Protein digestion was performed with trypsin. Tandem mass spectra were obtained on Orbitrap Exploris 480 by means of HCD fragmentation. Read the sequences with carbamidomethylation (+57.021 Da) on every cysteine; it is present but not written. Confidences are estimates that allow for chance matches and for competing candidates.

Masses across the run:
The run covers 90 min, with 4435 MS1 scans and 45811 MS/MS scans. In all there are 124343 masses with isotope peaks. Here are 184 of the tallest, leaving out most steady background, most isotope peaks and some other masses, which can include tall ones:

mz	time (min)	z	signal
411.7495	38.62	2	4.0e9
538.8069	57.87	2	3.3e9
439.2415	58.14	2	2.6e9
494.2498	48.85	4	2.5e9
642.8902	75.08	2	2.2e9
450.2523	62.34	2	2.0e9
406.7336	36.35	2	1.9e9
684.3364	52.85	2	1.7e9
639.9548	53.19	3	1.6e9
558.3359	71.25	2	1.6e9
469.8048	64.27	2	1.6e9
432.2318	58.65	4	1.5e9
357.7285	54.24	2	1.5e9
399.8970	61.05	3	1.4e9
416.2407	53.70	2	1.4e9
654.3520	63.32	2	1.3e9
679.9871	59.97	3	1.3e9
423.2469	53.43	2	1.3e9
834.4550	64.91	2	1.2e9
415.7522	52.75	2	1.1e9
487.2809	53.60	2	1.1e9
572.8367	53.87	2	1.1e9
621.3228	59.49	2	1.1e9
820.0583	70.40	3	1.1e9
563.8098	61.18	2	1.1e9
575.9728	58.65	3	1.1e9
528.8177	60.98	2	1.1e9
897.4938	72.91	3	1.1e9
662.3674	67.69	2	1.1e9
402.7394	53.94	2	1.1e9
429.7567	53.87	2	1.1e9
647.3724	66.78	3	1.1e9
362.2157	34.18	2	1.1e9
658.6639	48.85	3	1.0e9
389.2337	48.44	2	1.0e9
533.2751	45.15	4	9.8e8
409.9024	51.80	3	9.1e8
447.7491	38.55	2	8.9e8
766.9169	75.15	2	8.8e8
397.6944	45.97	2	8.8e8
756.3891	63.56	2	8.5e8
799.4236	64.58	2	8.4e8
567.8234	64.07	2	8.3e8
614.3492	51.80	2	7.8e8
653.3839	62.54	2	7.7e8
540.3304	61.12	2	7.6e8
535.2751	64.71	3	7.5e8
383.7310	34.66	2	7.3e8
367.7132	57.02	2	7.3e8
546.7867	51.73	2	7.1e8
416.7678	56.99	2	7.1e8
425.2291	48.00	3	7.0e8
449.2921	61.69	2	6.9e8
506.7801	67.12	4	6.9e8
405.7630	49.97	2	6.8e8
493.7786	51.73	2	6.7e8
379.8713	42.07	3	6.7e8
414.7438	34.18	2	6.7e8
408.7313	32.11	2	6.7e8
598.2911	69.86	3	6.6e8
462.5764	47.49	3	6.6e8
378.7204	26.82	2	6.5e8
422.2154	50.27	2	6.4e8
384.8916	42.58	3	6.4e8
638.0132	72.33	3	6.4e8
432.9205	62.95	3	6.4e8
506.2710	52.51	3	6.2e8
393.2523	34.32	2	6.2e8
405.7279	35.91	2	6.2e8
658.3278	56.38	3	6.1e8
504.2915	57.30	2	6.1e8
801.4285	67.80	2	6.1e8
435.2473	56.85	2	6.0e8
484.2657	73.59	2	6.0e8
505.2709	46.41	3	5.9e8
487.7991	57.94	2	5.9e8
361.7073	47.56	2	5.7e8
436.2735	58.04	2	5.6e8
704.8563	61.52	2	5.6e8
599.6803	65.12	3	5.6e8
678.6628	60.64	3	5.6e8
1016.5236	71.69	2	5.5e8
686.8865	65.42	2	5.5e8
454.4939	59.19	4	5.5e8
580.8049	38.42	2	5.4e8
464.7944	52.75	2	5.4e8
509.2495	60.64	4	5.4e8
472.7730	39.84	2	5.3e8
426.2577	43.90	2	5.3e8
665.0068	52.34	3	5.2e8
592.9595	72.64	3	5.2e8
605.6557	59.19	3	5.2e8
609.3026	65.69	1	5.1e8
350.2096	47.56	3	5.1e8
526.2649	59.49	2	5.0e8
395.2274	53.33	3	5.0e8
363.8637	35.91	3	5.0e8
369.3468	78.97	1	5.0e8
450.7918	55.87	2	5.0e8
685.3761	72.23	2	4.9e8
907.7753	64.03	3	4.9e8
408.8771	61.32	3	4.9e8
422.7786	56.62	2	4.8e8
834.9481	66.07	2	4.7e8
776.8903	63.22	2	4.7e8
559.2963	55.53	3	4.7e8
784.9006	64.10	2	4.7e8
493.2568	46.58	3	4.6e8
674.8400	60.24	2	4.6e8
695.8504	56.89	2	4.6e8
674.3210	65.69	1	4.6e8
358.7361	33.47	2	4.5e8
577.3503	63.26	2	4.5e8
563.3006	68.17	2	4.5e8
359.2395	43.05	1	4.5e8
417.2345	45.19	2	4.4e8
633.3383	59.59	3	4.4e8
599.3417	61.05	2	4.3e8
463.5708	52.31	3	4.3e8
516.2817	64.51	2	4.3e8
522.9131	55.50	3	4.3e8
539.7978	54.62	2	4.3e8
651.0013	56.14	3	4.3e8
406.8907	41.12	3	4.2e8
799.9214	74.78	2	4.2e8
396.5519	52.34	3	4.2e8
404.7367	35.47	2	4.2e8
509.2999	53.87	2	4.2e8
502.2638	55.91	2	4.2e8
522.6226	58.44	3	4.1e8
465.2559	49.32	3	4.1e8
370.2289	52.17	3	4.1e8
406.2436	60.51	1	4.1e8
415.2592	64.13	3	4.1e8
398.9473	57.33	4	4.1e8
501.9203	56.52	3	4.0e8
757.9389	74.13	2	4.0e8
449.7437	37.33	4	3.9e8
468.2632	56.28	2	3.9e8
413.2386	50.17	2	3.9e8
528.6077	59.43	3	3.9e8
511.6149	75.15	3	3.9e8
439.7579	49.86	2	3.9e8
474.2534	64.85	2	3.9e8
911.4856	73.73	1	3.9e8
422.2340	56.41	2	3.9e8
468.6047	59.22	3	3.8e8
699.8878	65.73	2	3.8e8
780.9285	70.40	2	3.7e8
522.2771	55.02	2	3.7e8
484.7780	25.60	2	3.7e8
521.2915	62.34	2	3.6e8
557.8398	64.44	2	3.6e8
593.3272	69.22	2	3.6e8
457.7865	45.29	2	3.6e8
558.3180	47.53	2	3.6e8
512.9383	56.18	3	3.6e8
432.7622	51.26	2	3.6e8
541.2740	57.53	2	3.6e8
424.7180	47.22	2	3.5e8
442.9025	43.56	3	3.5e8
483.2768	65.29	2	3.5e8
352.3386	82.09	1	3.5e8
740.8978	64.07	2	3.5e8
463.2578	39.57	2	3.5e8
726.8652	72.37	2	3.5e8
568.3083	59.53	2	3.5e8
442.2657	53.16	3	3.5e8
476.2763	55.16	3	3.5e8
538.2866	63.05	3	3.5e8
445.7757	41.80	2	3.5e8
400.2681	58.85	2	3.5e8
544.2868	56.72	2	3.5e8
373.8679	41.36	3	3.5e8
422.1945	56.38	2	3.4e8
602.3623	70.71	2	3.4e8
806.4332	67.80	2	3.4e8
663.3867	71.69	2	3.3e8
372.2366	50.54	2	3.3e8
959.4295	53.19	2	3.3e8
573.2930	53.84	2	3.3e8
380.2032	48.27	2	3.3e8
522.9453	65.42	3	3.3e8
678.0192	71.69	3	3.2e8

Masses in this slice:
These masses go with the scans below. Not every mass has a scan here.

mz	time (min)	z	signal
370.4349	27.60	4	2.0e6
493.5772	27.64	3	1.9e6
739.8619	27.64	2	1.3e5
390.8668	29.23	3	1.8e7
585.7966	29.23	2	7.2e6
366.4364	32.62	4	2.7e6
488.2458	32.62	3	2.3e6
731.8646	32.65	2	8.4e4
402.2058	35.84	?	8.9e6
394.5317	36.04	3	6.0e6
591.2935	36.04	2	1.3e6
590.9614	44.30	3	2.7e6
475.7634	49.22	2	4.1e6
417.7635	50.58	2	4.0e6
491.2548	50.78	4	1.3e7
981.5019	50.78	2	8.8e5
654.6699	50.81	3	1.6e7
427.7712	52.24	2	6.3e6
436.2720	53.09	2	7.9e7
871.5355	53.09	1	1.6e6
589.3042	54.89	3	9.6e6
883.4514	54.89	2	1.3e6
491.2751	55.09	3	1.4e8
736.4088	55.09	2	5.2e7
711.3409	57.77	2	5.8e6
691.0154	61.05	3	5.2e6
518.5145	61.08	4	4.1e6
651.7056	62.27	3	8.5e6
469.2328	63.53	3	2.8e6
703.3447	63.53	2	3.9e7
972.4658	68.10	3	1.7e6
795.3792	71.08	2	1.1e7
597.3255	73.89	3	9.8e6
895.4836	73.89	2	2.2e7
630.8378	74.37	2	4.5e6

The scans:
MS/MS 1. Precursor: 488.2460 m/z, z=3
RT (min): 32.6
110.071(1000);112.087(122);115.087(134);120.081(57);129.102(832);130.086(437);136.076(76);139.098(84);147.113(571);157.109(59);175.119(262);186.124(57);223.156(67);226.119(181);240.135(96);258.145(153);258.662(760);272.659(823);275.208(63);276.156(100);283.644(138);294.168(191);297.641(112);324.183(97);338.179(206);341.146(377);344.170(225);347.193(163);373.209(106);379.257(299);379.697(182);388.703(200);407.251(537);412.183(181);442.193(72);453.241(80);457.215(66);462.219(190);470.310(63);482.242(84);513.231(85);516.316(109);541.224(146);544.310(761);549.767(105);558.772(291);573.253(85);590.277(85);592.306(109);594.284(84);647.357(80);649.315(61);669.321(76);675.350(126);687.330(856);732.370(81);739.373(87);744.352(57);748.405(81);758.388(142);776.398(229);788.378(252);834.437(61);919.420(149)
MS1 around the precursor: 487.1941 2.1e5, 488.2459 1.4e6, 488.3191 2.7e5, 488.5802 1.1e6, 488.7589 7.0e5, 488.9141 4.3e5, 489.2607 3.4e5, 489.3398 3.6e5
Putative peptide: RHIHMTPQDAEK 99%
Peak assignments:
- 110.071: H immonium
- 112.087: R-NH3 immonium
- 129.102: y1-H2O
- 130.086: y1-NH3
- 147.113: y1
- 226.119: internal-PQ
- 258.145: y2-H2O
- 272.659: b4^2+
- 276.156: y2
- 294.168: b2
- 338.179: b5^2+
- 341.146: internal-PQD
- 344.170: y6^2+
- 347.193: y3
- 379.257: a3
- 379.697: b6-H2O^2+
- 388.703: b6^2+
- 407.251: b3
- 412.183: internal-PQDA
- 442.193: internal-TPQD
- 462.219: y4
- 482.242: p-H2O^3+
- 516.316: a4
- 541.224: internal-PQDAE
- 544.310: b4
- 549.767: b9-H2O^2+
- 558.772: b9^2+
- 573.253: y5-NH3
- 590.277: y5
- 647.357: a5
- 669.321: y6-H2O
- 675.350: b5
- 687.330: y6
- 748.405: a6
- 758.388: b6-H2O
- 776.398: b6
- 788.378: y7
- 919.420: y8

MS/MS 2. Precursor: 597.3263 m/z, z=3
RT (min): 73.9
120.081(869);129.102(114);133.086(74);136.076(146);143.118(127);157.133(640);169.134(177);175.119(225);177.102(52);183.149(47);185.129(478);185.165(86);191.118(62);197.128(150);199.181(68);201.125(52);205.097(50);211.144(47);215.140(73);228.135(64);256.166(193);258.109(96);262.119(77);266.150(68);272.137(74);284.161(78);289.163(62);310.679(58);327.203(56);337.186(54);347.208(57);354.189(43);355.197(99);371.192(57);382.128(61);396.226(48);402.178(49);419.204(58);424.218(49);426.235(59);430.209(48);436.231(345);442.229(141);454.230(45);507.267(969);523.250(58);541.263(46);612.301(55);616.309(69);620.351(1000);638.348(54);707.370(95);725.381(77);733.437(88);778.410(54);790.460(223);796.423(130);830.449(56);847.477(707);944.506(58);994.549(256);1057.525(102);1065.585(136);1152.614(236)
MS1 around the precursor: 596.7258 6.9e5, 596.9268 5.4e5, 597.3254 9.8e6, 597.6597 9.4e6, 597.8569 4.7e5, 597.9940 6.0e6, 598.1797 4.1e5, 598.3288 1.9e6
Putative peptide: ALAADPVSAFGGIIAFNR 99%
Peak assignments:
- 120.081: F immonium
- 157.133: a2
- 169.134: internal-PV-CO
- 175.119: y1
- 177.102: internal-FG-CO
- 185.129: b2
- 197.128: internal-PV
- 205.097: internal-FG
- 228.135: internal-GGI
- 256.166: b3
- 258.109: internal-AAD
- 262.119: internal-FN
- 266.150: internal-PVS-H2O
- 272.137: y2-NH3
- 284.161: internal-PVS
- 289.163: y2
- 310.679: y5^2+
- 327.203: b4
- 355.197: internal-PVSA
- 371.192: internal-LAAD
- 419.204: y3-NH3
- 424.218: b5-H2O
- 436.231: y3
- 442.229: b5
- 507.267: y4
- 620.351: y5
- 638.348: b7
- 707.370: b8-H2O
- 725.381: b8
- 733.437: y6
- 778.410: b9-H2O
- 790.460: y7
- 796.423: b9
- 830.449: y8-NH3
- 847.477: y8
- 994.549: y9
- 1057.525: b12
- 1065.585: y10
- 1152.614: y11

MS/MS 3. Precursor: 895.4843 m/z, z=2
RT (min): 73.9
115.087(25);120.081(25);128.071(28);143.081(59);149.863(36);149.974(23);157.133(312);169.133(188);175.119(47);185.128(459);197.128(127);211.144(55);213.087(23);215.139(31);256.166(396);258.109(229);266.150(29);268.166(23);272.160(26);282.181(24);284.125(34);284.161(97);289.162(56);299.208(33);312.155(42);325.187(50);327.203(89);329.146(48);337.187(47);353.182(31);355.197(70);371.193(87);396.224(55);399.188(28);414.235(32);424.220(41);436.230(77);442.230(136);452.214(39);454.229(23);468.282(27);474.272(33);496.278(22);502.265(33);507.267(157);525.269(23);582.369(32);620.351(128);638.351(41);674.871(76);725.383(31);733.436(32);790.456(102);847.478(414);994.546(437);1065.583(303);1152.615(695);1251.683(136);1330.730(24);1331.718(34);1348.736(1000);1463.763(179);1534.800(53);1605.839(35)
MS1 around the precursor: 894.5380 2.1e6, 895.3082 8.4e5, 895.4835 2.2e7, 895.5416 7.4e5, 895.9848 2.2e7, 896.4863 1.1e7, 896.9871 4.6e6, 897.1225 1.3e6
The same neutral mass as scan 2, in a different charge state and at about the same time. The peaks in common include that scan's y4, y5, y6, y7, y8, y9, y10 and y11.
Putative peptide: ALAADPVSAFGGIIAFNR 99%
Peak assignments:
- 115.087: internal-AA-CO
- 120.081: F immonium
- 143.081: internal-AA
- 157.133: a2
- 169.133: internal-PV-CO
- 175.119: y1
- 185.128: b2
- 197.128: internal-PV
- 213.087: internal-DP
- 256.166: b3
- 258.109: internal-AAD
- 266.150: internal-PVS-H2O
- 284.125: internal-ADP
- 284.161: internal-PVS
- 289.162: y2
- 299.208: a4
- 312.155: internal-DPV
- 327.203: b4
- 355.197: internal-PVSA
- 371.193: internal-LAAD
- 399.188: internal-DPVS
- 414.235: a5
- 424.220: b5-H2O
- 436.230: y3
- 442.230: b5
- 502.265: internal-PVSAF
- 507.267: y4
- 620.351: y5
- 638.351: b7
- 674.871: y13^2+
- 725.383: b8
- 733.436: y6
- 790.456: y7
- 847.478: y8
- 994.546: y9
- 1065.583: y10
- 1152.615: y11
- 1251.683: y12
- 1330.730: y13-H2O
- 1331.718: y13-NH3
- 1348.736: y13
- 1463.763: y14
- 1534.800: y15
- 1605.839: y16

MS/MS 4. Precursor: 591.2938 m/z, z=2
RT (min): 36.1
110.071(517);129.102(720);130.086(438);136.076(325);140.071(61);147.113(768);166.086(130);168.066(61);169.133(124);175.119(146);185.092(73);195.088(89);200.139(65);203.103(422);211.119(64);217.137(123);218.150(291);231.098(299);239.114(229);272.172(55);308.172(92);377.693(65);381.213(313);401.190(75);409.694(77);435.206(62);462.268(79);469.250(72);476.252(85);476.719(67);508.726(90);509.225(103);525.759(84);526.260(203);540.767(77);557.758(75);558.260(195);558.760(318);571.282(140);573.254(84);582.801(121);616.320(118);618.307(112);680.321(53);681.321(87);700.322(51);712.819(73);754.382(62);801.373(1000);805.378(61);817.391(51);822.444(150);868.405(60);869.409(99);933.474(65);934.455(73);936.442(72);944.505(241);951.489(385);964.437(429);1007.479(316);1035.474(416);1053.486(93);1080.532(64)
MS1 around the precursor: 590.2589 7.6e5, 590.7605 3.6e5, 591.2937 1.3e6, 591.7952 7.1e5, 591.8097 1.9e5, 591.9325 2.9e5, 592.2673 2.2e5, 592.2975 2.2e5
Putative peptide: TEEGRIDYAK 99%
Peak assignments:
- 129.102: y1-H2O
- 130.086: y1-NH3
- 136.076: Y immonium
- 147.113: y1
- 200.139: y2-H2O
- 203.103: a2
- 218.150: y2
- 231.098: b2
- 381.213: y3
- 401.190: b7^2+
- 476.252: y8^2+
- 540.767: y9^2+
- 801.373: b7
- 822.444: y7
- 933.474: y8-H2O
- 934.455: y8-NH3
- 936.442: a8
- 951.489: y8
- 964.437: b8
- 1007.479: a9
- 1035.474: b9
- 1080.532: y9

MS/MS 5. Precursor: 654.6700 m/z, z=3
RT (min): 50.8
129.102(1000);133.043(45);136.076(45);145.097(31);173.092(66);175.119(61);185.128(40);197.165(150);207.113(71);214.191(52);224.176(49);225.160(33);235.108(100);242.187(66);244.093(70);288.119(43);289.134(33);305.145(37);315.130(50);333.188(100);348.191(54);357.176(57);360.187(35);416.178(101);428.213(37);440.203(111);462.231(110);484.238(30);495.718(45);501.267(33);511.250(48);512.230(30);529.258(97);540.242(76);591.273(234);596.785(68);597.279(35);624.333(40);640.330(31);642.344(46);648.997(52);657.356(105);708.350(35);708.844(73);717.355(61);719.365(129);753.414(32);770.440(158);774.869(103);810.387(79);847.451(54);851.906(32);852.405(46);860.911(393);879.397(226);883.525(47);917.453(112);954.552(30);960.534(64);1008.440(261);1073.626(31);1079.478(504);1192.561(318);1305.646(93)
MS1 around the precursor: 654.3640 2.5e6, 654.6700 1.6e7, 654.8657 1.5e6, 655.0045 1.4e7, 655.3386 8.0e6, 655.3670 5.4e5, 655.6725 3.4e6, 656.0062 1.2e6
Putative peptide: KITADQLLAECKEEASR 99%
Peak assignments:
- 133.043: C(cam) immonium
- 145.097: internal-TA-CO
- 173.092: internal-TA
- 175.119: y1
- 185.128: internal-LA
- 214.191: a2
- 224.176: b2-H2O
- 225.160: b2-NH3
- 242.187: b2
- 244.093: internal-DQ
- 288.119: internal-TAD
- 289.134: internal-CK
- 315.130: internal-ADQ
- 333.188: y3
- 357.176: internal-DQL
- 360.187: y6^2+
- 416.178: internal-TADQ
- 428.213: internal-ADQL
- 440.203: y7^2+
- 462.231: y4
- 495.718: y8-H2O^2+
- 540.242: y9^2+
- 591.273: y5
- 596.785: y10^2+
- 640.330: b6-NH3
- 648.997: p-NH3^3+
- 657.356: b6
- 708.350: y12-H2O^2+
- 708.844: y12-NH3^2+
- 717.355: y12^2+
- 719.365: y6
- 753.414: b7-NH3
- 770.440: b7
- 774.869: y13^2+
- 810.387: y14^2+
- 851.906: y15-H2O^2+
- 852.405: y15-NH3^2+
- 860.911: y15^2+
- 879.397: y7
- 883.525: b8
- 917.453: y16^2+
- 954.552: b9
- 1008.440: y8
- 1079.478: y9
- 1192.561: y10
- 1305.646: y11

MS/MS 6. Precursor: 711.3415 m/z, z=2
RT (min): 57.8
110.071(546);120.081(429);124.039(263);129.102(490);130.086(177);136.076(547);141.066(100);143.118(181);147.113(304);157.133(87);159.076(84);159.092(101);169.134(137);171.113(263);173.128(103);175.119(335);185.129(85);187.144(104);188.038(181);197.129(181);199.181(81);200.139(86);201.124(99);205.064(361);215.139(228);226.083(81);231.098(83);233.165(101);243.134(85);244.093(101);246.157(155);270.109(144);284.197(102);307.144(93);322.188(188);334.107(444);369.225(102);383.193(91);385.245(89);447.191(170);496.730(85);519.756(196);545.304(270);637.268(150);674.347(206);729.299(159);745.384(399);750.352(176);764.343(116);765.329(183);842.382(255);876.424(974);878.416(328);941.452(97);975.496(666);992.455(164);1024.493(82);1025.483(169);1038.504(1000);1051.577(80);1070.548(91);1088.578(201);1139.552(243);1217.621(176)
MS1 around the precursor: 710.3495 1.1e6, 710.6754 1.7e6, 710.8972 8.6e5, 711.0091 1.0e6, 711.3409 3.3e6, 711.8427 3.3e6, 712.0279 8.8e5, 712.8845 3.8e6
Putative peptide: GM(+15.99)ELVMAEGLEAR 99%
Peak assignments:
- 141.066: b2-CH4SO
- 175.119: y1
- 205.064: b2
- 246.157: y2
- 270.109: b3-CH4SO
- 334.107: b3
- 383.193: b4-CH4SO
- 447.191: b4
- 545.304: y5
- 674.347: y6
- 745.384: y7
- 876.424: y8
- 975.496: y9
- 1088.578: y10
- 1217.621: y11
Likely also present: NEGHQAIQNIFISTADNEK, 3+, precursor 710.35. Ions: y1 147.113, b2 244.093, b6 637.268, b7 750.352, y7 764.343, b8 878.416, b9 992.455, y9 1024.493

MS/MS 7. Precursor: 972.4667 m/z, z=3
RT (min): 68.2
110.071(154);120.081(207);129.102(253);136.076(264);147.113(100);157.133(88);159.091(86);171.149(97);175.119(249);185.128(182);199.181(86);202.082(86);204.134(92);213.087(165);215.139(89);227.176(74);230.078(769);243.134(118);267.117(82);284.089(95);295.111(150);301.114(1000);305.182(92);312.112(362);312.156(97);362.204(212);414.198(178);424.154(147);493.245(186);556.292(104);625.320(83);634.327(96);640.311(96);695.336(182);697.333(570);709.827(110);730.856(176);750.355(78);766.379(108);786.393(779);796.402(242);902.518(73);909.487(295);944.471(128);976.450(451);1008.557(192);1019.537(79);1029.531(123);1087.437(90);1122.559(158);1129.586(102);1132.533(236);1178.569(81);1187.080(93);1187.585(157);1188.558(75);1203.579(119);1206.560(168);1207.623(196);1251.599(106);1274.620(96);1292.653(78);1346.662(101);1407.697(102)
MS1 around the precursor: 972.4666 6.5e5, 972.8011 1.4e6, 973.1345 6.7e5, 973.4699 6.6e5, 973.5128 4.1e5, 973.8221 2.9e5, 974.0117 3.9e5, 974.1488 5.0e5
Putative peptide: NDALEEGEGLSGAAHNDNIVLVGFMGTGK 99%
Peak assignments:
- 110.071: H immonium
- 120.081: F immonium
- 129.102: y1-H2O
- 147.113: y1
- 157.133: internal-AL-CO
- 185.128: internal-AL
- 202.082: a2
- 204.134: y2
- 215.139: internal-LE-CO
- 230.078: b2
- 243.134: internal-LE
- 284.089: b3-NH3
- 301.114: b3
- 305.182: y3
- 362.204: y4
- 414.198: b4
- 493.245: y5
- 640.311: y6
- 697.333: y7
- 796.402: y8
- 909.487: y9
- 944.471: y19^2+
- 1008.557: y10
- 1029.531: y21^2+
- 1122.559: y23^2+
- 1178.569: y24-NH3^2+
- 1187.080: y24^2+
- 1187.585: y24^2+ isotope
- 1251.599: y25^2+

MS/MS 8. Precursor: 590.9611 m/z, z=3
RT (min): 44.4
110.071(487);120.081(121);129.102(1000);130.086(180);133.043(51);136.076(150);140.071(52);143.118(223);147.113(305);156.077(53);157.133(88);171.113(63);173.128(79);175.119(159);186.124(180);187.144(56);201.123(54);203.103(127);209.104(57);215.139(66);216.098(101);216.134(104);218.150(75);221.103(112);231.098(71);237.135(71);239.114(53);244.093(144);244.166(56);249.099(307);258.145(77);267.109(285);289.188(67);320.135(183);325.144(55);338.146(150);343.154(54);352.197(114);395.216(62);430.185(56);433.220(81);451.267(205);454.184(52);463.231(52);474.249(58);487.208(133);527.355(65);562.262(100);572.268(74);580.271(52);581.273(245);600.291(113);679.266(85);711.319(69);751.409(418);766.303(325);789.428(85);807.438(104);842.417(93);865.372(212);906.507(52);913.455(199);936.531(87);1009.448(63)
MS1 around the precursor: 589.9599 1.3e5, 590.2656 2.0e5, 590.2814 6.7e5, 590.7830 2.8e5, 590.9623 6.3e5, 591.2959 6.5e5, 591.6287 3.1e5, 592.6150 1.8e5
Putative peptide: ITHVPTGTVVSCQDEK 99%
Peak assignments:
- 110.071: H immonium
- 129.102: y1-H2O
- 130.086: y1-NH3
- 133.043: C(cam) immonium
- 147.113: y1
- 187.144: a2
- 215.139: b2
- 258.145: y2-H2O
- 352.197: b3
- 395.216: b8-H2O^2+
- 451.267: b4
- 679.266: y5
- 766.303: y6
- 789.428: b8-H2O
- 807.438: b8
- 865.372: y7
- 906.507: b9

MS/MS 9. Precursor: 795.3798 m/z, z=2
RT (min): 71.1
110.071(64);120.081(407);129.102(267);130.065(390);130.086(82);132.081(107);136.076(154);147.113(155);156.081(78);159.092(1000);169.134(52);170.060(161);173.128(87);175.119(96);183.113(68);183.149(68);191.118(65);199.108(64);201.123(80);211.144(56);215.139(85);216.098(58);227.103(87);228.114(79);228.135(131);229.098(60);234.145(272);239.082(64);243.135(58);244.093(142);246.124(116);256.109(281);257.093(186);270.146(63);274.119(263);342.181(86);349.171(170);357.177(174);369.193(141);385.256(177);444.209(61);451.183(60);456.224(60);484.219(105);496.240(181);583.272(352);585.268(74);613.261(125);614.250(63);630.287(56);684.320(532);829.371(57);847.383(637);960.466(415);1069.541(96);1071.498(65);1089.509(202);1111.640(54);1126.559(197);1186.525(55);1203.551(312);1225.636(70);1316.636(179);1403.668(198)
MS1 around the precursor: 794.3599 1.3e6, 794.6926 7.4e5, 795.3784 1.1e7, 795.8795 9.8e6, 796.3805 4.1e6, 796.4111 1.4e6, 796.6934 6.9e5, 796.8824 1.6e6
Putative peptide: WSLNELYTSFDSK 99%
Peak assignments:
- 120.081: F immonium
- 129.102: y1-H2O
- 130.086: y1-NH3
- 136.076: Y immonium
- 147.113: y1
- 159.092: W immonium
- 173.128: internal-SL-CO
- 183.113: internal-SL-H2O
- 201.123: internal-SL
- 215.139: internal-EL-CO
- 216.098: internal-NE-CO
- 228.135: internal-LN
- 234.145: y2
- 243.135: internal-EL
- 244.093: internal-NE
- 246.124: a2
- 256.109: b2-H2O
- 274.119: b2
- 349.171: y3
- 357.177: internal-LNE
- 369.193: b3-H2O
- 444.209: internal-SLNE
- 451.183: internal-TSFD
- 484.219: b4-NH3
- 496.240: y4
- 583.272: y5
- 613.261: b5-NH3
- 630.287: b5
- 684.320: y6
- 829.371: y7-H2O
- 847.383: y7
- 960.466: y8
- 1071.498: y9-H2O
- 1089.509: y9
- 1186.525: y10-NH3
- 1203.551: y10
- 1316.636: y11
- 1403.668: y12

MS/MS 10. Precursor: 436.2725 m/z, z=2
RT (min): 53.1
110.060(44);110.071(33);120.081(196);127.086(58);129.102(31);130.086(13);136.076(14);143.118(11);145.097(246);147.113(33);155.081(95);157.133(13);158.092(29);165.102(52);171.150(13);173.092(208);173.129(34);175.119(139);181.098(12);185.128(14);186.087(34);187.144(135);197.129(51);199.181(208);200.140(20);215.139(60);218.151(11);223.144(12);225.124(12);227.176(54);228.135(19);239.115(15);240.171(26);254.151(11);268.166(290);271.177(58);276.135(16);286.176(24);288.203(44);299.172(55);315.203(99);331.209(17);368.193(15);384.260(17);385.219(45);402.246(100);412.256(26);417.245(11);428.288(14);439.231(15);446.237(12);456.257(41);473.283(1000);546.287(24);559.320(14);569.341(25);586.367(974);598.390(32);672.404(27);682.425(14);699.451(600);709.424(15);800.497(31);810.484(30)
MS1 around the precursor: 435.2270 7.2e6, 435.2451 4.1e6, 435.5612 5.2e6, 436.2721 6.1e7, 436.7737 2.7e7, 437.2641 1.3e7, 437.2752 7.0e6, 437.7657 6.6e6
Putative peptide: ATLIANIR 99%
Peak assignments:
- 145.097: a2
- 155.081: b2-H2O
- 157.133: internal-IA-CO
- 158.092: y1-NH3
- 173.092: b2
- 175.119: y1
- 185.128: internal-IA
- 186.087: internal-AN
- 187.144: internal-TL-CO
- 197.129: internal-TL-H2O
- 199.181: internal-LI-CO
- 200.140: internal-NI-CO
- 215.139: internal-TL
- 227.176: internal-LI
- 228.135: internal-NI
- 268.166: b3-H2O
- 271.177: y2-NH3
- 286.176: b3
- 288.203: y2
- 299.172: internal-IAN
- 385.219: y3-NH3
- 402.246: y3
- 412.256: internal-LIAN
- 456.257: y4-NH3
- 473.283: y4
- 569.341: y5-NH3
- 586.367: y5
- 682.425: y6-NH3
- 699.451: y6
- 800.497: y7

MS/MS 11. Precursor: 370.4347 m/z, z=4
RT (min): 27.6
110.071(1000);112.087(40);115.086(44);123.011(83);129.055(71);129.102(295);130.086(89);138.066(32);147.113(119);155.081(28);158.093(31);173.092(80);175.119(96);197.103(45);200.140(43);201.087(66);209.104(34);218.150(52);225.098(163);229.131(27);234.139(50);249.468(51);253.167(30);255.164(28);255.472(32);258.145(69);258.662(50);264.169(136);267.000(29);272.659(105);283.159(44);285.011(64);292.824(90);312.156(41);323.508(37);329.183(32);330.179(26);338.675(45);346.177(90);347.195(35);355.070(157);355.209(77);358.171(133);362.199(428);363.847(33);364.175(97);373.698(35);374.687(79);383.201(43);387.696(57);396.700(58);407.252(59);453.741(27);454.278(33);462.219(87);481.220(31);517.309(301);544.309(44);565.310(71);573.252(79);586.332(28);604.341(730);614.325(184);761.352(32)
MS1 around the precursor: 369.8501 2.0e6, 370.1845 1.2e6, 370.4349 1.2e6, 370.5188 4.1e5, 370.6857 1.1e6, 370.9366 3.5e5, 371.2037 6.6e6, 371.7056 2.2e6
Relative to scan 1, the neutral mass is about 15.99 Da heavier. The peaks in common include that scan's b3, b4, b4^2+, y1, y3 and y4. Moved by the same mass, divided by the ion's charge: scan 1's b5^2+ to 346.177, b6^2+ to 396.700.
Putative peptide: RHIHM(+15.99)TPQDAEK 99%
Peak assignments:
- 110.071: H immonium
- 112.087: R-NH3 immonium
- 129.102: y1-H2O
- 130.086: y1-NH3
- 147.113: y1
- 258.145: y2-H2O
- 272.659: b4^2+
- 329.183: y3-H2O
- 346.177: b5^2+
- 347.195: y3
- 387.696: b6-H2O^2+
- 396.700: b6^2+
- 407.252: b3
- 462.219: y4
- 544.309: b4
- 573.252: y5-NH3

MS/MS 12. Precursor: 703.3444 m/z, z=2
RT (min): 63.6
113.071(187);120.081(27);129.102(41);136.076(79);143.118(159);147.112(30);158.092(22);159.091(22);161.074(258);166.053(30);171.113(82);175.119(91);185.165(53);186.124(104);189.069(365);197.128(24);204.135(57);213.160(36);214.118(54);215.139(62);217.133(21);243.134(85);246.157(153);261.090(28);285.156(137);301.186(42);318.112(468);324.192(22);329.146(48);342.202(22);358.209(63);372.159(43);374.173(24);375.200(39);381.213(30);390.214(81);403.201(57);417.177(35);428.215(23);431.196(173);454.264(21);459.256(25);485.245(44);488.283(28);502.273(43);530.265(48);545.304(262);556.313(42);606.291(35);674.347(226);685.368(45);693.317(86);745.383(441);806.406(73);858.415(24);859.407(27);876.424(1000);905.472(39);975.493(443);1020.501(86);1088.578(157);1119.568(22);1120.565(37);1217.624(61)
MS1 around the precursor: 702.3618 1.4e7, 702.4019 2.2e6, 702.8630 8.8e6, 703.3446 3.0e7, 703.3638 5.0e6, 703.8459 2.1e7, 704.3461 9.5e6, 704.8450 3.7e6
Relative to scan 6, the neutral mass is about 15.99 Da lighter. Shared peaks include scan 6's y2, y5, y6, y7, y8, y9, y10 and y11. Moved by the same mass: that scan's b2 to 189.069, b3 to 318.112, b4 to 431.196.
Putative peptide: GMELVMAEGLEAR 99%
Peak assignments:
- 158.092: y1-NH3
- 161.074: a2
- 175.119: y1
- 185.165: internal-LV-CO
- 189.069: b2
- 213.160: internal-LV
- 215.139: internal-EL-CO
- 243.134: internal-EL
- 246.157: y2
- 261.090: internal-ME
- 318.112: b3
- 324.192: internal-ELV-H2O
- 342.202: internal-ELV
- 374.173: internal-MEL
- 375.200: y3
- 403.201: a4
- 431.196: b4
- 488.283: y4
- 502.273: a5
- 530.265: b5
- 545.304: y5
- 674.347: y6
- 745.383: y7
- 858.415: y8-H2O
- 876.424: y8
- 975.493: y9
- 1088.578: y10
- 1217.624: y11
Likely also present: GINVDVISSEWGK, 2+, precursor 702.36. Ions: y1 147.112, b2 171.113, y2 204.135, b3 285.156, y3 390.214, y5 606.291, y6 693.317, y7 806.406, y8 905.472, y9 1020.501, y10 1119.568

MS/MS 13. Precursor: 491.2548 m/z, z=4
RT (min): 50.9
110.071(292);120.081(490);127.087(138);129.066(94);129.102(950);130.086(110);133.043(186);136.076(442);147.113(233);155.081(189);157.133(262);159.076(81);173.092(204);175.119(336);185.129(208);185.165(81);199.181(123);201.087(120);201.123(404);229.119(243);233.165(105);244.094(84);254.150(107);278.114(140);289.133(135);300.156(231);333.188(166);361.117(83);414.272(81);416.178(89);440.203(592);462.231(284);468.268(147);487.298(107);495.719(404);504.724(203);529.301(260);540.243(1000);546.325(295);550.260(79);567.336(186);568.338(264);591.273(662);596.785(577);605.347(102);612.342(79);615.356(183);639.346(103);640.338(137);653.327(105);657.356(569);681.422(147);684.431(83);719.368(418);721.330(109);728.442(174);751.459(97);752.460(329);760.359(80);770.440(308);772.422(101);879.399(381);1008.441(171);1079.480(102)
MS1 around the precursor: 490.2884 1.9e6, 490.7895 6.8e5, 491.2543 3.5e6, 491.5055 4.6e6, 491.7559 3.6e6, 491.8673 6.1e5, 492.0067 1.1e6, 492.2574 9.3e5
The same neutral mass as scan 5, in a different charge state and at about the same time. Shared peaks include scan 5's y5, y6, y7, y7^2+, y8, y9, y9^2+ and y10^2+.
Putative peptide: KITADQLLAECKEEASR 99%
Peak assignments:
- 133.043: C(cam) immonium
- 155.081: internal-TA-H2O
- 157.133: internal-LA-CO
- 159.076: internal-AS
- 173.092: internal-TA
- 175.119: y1
- 185.129: internal-LA
- 201.087: internal-AE
- 244.094: internal-DQ
- 289.133: internal-CK
- 333.188: y3
- 361.117: internal-AEC
- 414.272: b4
- 416.178: internal-TADQ
- 440.203: y7^2+
- 462.231: y4
- 495.719: y8-H2O^2+
- 504.724: y8^2+
- 529.301: b5
- 540.243: y9^2+
- 591.273: y5
- 596.785: y10^2+
- 639.346: b6-H2O
- 653.327: y11^2+
- 657.356: b6
- 719.368: y6
- 770.440: b7
- 879.399: y7
- 1008.441: y8
- 1079.480: y9

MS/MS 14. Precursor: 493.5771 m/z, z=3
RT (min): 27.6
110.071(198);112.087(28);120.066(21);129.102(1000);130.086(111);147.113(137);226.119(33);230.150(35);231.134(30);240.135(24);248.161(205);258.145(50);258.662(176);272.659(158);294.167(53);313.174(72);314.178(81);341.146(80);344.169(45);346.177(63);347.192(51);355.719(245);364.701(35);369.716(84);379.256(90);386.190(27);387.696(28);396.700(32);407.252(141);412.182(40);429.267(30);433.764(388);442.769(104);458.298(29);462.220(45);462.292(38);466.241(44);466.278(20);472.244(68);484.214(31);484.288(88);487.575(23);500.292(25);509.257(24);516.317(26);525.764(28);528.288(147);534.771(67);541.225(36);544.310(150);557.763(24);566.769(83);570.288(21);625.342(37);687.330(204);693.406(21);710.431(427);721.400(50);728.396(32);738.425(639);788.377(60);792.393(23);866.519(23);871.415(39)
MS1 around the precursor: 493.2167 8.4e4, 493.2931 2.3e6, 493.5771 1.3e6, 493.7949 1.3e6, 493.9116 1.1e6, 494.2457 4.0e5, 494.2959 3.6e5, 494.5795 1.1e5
The same neutral mass as scan 11, at another charge and at about the same time. Recurring here: scan 11's b3, b4, b4^2+, b5^2+, b6^2+, y1, y3 and y4.
Putative peptide: RHIHM(+15.99)TPQDAEK 99%
Peak assignments:
- 110.071: H immonium
- 112.087: R-NH3 immonium
- 129.102: y1-H2O
- 130.086: y1-NH3
- 147.113: y1
- 258.145: y2-H2O
- 272.659: b4^2+
- 294.167: b2
- 341.146: internal-PQD
- 344.169: y6^2+
- 346.177: b5^2+
- 347.192: y3
- 379.256: a3
- 387.696: b6-H2O^2+
- 396.700: b6^2+
- 407.252: b3
- 412.182: internal-PQDA
- 462.220: y4
- 472.244: p-CH4SO^3+
- 487.575: p-H2O^3+
- 509.257: b8^2+
- 516.317: a4
- 541.225: internal-PQDAE
- 544.310: b4
- 557.763: b9-H2O^2+
- 566.769: b9^2+
- 687.330: y6
- 728.396: b6-CH4SO
- 788.377: y7
- 792.393: b6
- 871.415: y8-CH4SO

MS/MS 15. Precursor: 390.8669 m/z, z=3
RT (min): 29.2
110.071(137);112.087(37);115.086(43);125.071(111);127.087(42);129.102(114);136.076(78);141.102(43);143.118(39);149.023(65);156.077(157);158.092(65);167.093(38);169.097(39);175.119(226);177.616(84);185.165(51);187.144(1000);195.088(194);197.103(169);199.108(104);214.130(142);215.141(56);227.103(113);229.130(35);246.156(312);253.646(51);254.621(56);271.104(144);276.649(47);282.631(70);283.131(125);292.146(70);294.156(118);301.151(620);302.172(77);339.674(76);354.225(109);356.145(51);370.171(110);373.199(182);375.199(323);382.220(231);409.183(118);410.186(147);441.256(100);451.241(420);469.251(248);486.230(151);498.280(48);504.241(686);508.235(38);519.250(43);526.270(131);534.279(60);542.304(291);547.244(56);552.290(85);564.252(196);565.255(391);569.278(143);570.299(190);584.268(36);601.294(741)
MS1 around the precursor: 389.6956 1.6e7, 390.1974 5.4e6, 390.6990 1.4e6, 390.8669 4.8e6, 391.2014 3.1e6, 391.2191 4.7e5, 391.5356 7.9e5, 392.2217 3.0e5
Putative peptide: GRPASTPEEAR 99%
Peak assignments:
- 112.087: R-NH3 immonium
- 141.102: internal-PA-CO
- 158.092: y1-NH3
- 169.097: internal-PA
- 175.119: y1
- 197.103: b2-NH3
- 199.108: internal-TP
- 214.130: b2
- 227.103: internal-PE
- 229.130: y2-NH3
- 246.156: y2
- 276.649: b6-H2O^2+
- 292.146: y5-H2O^2+
- 294.156: b3-NH3
- 301.151: y5^2+
- 354.225: a4
- 356.145: internal-PEE
- 375.199: y3
- 382.220: b4
- 441.256: a5
- 451.241: b5-H2O
- 469.251: b5
- 486.230: y4-H2O
- 504.241: y4
- 542.304: a6
- 552.290: b6-H2O
- 570.299: b6
- 584.268: y5-NH3
- 601.294: y5

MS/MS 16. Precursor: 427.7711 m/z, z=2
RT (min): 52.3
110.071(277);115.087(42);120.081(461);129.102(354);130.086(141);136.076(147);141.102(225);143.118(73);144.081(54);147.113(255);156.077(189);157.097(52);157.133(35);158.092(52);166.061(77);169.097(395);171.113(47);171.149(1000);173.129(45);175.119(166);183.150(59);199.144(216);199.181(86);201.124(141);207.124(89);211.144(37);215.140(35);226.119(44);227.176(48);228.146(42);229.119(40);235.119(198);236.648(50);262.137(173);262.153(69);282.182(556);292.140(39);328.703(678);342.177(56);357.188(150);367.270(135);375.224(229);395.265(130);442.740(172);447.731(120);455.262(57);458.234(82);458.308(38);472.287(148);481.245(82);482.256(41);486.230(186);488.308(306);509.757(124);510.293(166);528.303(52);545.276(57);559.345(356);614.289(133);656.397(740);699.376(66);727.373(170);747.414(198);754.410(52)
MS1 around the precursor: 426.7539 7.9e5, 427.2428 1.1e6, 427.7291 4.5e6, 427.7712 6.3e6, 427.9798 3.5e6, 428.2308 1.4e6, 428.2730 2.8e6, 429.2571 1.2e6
Putative peptide: VVPALIDK 95%
Peak assignments:
- 129.102: y1-H2O
- 130.086: y1-NH3
- 147.113: y1
- 171.149: a2
- 199.144: b2
- 262.137: y2
- 282.182: internal-PAL
- 328.703: y6^2+
- 375.224: y3
- 395.265: internal-PALI
- 488.308: y4
- 510.293: internal-PALID
- 559.345: y5
- 656.397: y6
Likely also present: RAEEAGIPHGAFPLSR, 4+, precursor 427.73. Ions: y1 175.119, b2 228.146, y2 262.153, b3 357.188, y4 472.287, b4 486.230, b6 614.289, b7 727.373, y7 747.414

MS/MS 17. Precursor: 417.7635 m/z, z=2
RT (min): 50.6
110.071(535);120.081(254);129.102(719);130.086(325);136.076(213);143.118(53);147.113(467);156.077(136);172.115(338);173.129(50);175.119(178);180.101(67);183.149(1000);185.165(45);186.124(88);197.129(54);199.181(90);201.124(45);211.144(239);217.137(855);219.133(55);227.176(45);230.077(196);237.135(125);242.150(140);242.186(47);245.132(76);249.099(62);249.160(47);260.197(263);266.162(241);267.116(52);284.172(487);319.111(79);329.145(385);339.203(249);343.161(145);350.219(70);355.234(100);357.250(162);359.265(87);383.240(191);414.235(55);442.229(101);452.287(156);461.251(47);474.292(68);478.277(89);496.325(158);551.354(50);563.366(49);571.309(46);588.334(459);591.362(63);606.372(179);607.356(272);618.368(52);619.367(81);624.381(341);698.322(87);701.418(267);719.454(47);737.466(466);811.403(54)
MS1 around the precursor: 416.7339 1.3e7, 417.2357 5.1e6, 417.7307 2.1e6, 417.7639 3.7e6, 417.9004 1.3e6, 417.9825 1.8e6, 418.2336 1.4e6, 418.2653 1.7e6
Putative peptide: PLQIVHK 99%
Peak assignments:
- 110.071: H immonium
- 129.102: y1-H2O
- 130.086: y1-NH3
- 147.113: y1
- 183.149: a2
- 211.144: b2
- 237.135: internal-VH
- 242.150: internal-LQ
- 266.162: y2-H2O
- 284.172: y2
- 339.203: b3
- 350.219: internal-IVH
- 355.234: internal-LQI
- 383.240: y3
- 452.287: b4
- 478.277: internal-QIVH
- 496.325: y4
- 551.354: b5
- 607.356: y5-NH3
- 624.381: y5
- 737.466: y6

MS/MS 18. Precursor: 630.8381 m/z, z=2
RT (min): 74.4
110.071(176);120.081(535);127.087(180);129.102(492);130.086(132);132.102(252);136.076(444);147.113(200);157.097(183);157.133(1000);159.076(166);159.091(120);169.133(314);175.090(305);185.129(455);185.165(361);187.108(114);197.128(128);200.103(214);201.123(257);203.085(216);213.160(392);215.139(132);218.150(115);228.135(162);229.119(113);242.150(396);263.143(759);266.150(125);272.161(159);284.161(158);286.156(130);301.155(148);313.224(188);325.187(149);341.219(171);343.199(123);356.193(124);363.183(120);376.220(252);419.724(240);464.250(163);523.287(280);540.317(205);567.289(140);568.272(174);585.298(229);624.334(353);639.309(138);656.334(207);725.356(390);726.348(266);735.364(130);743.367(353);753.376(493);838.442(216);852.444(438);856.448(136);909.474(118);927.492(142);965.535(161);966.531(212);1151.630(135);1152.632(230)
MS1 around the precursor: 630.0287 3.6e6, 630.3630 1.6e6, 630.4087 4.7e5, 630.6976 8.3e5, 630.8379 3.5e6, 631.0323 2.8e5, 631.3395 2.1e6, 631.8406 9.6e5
Putative peptide: SALQNAASIAAML 90%
Peak assignments:
- 132.102: y1
- 159.076: b2
- 263.143: y2
- 272.161: b3
- 343.199: internal-AASI
- 356.193: internal-LQN
- 567.289: b6-H2O
- 568.272: b6-NH3
- 585.298: b6
- 639.309: b7-NH3
- 656.334: b7
- 725.356: b8-H2O
- 726.348: b8-NH3
- 743.367: b8
- 838.442: b9-H2O
- 856.448: b9
- 909.474: b10-H2O
- 927.492: b10

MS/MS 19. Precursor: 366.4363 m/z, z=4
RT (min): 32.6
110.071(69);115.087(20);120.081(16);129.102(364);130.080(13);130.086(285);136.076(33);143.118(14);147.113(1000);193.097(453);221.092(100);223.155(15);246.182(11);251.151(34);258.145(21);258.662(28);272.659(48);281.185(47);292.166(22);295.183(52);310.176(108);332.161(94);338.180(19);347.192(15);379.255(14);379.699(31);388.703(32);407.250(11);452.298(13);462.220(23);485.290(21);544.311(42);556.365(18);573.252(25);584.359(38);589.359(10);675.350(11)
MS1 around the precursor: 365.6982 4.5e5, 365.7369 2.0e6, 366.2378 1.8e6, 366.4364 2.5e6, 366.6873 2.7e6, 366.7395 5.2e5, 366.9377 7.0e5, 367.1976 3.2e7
Same neutral mass as scan 1, in a different charge state and at about the same time. Shared peaks include scan 1's b4, b4^2+, b5, b5^2+, b6^2+, y1, y3 and y4.
Putative peptide: RHIHMTPQDAEK 99%
Peak assignments:
- 110.071: H immonium
- 129.102: y1-H2O
- 130.086: y1-NH3
- 147.113: y1
- 223.155: internal-HI-CO
- 251.151: internal-HI
- 258.145: y2-H2O
- 272.659: b4^2+
- 338.180: b5^2+
- 347.192: y3
- 379.255: a3
- 379.699: b6-H2O^2+
- 388.703: b6^2+
- 407.250: b3
- 462.220: y4
- 544.311: b4
- 573.252: y5-NH3
- 675.350: b5

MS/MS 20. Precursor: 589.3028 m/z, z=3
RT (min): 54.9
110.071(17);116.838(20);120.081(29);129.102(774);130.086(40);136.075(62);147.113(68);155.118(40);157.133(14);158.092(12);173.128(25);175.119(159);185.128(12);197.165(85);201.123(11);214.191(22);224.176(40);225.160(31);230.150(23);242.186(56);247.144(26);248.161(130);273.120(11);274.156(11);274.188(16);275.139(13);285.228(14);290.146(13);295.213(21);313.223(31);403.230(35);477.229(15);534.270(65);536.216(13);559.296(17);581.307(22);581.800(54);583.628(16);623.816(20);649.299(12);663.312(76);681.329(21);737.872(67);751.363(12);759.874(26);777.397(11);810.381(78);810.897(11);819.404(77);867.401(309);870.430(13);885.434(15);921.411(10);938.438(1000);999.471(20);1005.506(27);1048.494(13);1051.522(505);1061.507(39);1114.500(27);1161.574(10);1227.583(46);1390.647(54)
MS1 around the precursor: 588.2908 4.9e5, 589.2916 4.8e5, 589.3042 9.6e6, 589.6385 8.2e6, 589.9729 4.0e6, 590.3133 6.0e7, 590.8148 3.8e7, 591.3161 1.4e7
Putative peptide: KYLDELREEINDTK 90%
Peak assignments:
- 129.102: y1-H2O
- 130.086: y1-NH3
- 136.075: Y immonium
- 147.113: y1
- 230.150: y2-H2O
- 248.161: y2
- 274.156: b2-H2O
- 275.139: b2-NH3
- 477.229: y4
- 559.296: y9^2+
- 583.628: p-NH3^3+
- 623.816: y10^2+
- 681.329: y11^2+
- 737.872: y12^2+
- 751.363: b12-NH3^2+
- 759.874: b12^2+
- 810.897: y13-NH3^2+
- 819.404: y13^2+

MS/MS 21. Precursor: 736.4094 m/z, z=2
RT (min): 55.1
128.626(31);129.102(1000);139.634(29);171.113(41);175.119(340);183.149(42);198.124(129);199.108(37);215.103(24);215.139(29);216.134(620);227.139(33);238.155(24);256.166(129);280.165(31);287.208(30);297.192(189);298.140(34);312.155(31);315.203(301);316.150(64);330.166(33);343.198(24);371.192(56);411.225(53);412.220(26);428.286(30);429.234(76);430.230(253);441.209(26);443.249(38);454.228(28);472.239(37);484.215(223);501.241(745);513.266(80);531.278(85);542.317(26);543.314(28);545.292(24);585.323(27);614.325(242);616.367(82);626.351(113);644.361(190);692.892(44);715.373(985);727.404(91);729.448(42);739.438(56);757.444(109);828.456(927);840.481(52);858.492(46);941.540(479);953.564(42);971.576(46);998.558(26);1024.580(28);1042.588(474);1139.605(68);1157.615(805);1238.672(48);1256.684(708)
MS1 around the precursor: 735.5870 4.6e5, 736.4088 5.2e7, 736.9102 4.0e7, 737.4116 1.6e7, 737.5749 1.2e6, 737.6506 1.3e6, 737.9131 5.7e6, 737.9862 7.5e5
Putative peptide: SKVDTLITIPNDR 99%
Peak assignments:
- 175.119: y1
- 198.124: b2-H2O
- 199.108: b2-NH3
- 215.103: internal-VD
- 215.139: internal-TL
- 216.134: b2
- 287.208: a3
- 297.192: b3-H2O
- 298.140: internal-VDT-H2O
- 312.155: internal-DTL-H2O
- 315.203: b3
- 316.150: internal-VDT
- 330.166: internal-DTL
- 343.198: internal-KVD
- 412.220: b4-H2O
- 429.234: internal-VDTL
- 430.230: b4
- 443.249: internal-DTLI
- 484.215: y4-NH3
- 501.241: y4
- 513.266: b5-H2O
- 531.278: b5
- 614.325: y5
- 616.367: a6
- 626.351: b6-H2O
- 644.361: b6
- 692.892: y12^2+
- 715.373: y6
- 727.404: p-H2O^2+
- 729.448: a7
- 739.438: b7-H2O
- 757.444: b7
- 828.456: y7
- 840.481: b8-H2O
- 858.492: b8
- 941.540: y8
- 953.564: b9-H2O
- 971.576: b9
- 1024.580: y9-H2O
- 1042.588: y9
- 1139.605: y10-H2O
- 1157.615: y10
- 1238.672: y11-H2O
- 1256.684: y11

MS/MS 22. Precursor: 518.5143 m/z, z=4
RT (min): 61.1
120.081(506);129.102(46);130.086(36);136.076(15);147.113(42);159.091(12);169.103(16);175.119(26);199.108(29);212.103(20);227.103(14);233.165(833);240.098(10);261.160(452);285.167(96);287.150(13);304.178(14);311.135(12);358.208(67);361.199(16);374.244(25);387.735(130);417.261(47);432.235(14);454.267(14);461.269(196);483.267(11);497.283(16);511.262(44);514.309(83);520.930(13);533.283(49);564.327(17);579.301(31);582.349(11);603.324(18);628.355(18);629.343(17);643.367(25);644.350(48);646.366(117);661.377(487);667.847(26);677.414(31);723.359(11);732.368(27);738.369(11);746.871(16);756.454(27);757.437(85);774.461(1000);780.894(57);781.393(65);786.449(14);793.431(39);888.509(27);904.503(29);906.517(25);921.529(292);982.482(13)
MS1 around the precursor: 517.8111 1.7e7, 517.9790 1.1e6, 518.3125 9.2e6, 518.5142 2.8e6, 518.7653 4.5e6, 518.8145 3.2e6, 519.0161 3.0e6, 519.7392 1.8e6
Putative peptide: RQPEPEELRELDFAWR 99%
Peak assignments:
- 120.081: F immonium
- 159.091: W immonium
- 175.119: y1
- 285.167: b2
- 361.199: y2
- 432.235: y3
- 483.267: a4
- 511.262: b4
- 520.930: y12^3+
- 579.301: y4
- 603.324: y9^2+
- 667.847: y10^2+
- 723.359: y11-H2O^2+
- 732.368: y11^2+
- 746.871: b12^2+
- 780.894: y12^2+
- 781.393: y12^2+ isotope

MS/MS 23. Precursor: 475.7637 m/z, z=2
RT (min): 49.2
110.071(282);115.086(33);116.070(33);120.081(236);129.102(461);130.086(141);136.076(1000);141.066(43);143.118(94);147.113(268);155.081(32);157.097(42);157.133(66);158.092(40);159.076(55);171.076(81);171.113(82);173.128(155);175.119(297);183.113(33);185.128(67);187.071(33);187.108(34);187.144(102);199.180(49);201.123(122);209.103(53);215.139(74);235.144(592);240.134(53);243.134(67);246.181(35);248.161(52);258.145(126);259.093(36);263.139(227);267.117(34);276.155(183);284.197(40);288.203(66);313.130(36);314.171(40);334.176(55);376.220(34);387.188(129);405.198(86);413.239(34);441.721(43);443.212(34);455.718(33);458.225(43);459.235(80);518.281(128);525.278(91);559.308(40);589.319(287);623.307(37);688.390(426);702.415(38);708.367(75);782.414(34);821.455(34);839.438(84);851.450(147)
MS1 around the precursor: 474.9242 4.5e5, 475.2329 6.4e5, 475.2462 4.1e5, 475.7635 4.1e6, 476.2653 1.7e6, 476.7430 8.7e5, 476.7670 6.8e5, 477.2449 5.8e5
Putative peptide: VYVALEEK 99%
Peak assignments:
- 129.102: y1-H2O
- 130.086: y1-NH3
- 136.076: Y immonium
- 143.118: internal-VA-CO
- 147.113: y1
- 157.133: internal-AL-CO
- 171.113: internal-VA
- 185.128: internal-AL
- 215.139: internal-LE-CO
- 235.144: a2
- 243.134: internal-LE
- 258.145: y2-H2O
- 259.093: internal-EE
- 263.139: b2
- 276.155: y2
- 284.197: internal-VAL
- 314.171: internal-ALE
- 334.176: internal-YVA
- 387.188: y3-H2O
- 405.198: y3
- 413.239: internal-VALE
- 443.212: internal-ALEE
- 518.281: y4
- 589.319: y5
- 688.390: y6
- 851.450: y7

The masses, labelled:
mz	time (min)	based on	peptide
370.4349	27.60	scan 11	RHIHM(+15.99)TPQDAEK
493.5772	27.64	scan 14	RHIHM(+15.99)TPQDAEK
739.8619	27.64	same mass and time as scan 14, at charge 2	RHIHM(+15.99)TPQDAEK
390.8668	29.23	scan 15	GRPASTPEEAR
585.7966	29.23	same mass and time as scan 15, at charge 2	GRPASTPEEAR
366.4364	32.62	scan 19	RHIHMTPQDAEK
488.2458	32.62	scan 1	RHIHMTPQDAEK
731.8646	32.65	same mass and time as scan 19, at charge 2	RHIHMTPQDAEK
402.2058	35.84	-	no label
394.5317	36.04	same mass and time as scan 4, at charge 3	TEEGRIDYAK
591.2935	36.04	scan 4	TEEGRIDYAK
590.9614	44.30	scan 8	ITHVPTGTVVSCQDEK
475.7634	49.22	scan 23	VYVALEEK
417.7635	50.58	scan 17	PLQIVHK
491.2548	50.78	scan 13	KITADQLLAECKEEASR
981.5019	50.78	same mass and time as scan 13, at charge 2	KITADQLLAECKEEASR
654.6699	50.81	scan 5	KITADQLLAECKEEASR
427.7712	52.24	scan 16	VVPALIDK
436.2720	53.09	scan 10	ATLIANIR
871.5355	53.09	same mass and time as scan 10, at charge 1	ATLIANIR
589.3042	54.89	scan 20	KYLDELREEINDTK
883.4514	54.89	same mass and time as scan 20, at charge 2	KYLDELREEINDTK
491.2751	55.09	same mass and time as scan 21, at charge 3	SKVDTLITIPNDR
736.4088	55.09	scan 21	SKVDTLITIPNDR
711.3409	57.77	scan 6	GM(+15.99)ELVMAEGLEAR
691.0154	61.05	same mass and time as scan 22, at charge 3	RQPEPEELRELDFAWR
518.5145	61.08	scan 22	RQPEPEELRELDFAWR
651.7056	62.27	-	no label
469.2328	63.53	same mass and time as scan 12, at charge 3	GMELVMAEGLEAR
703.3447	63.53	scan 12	GMELVMAEGLEAR
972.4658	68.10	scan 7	NDALEEGEGLSGAAHNDNIVLVGFMGTGK
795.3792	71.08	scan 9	WSLNELYTSFDSK
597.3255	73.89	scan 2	ALAADPVSAFGGIIAFNR
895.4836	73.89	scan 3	ALAADPVSAFGGIIAFNR
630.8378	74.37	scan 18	SALQNAASIAAML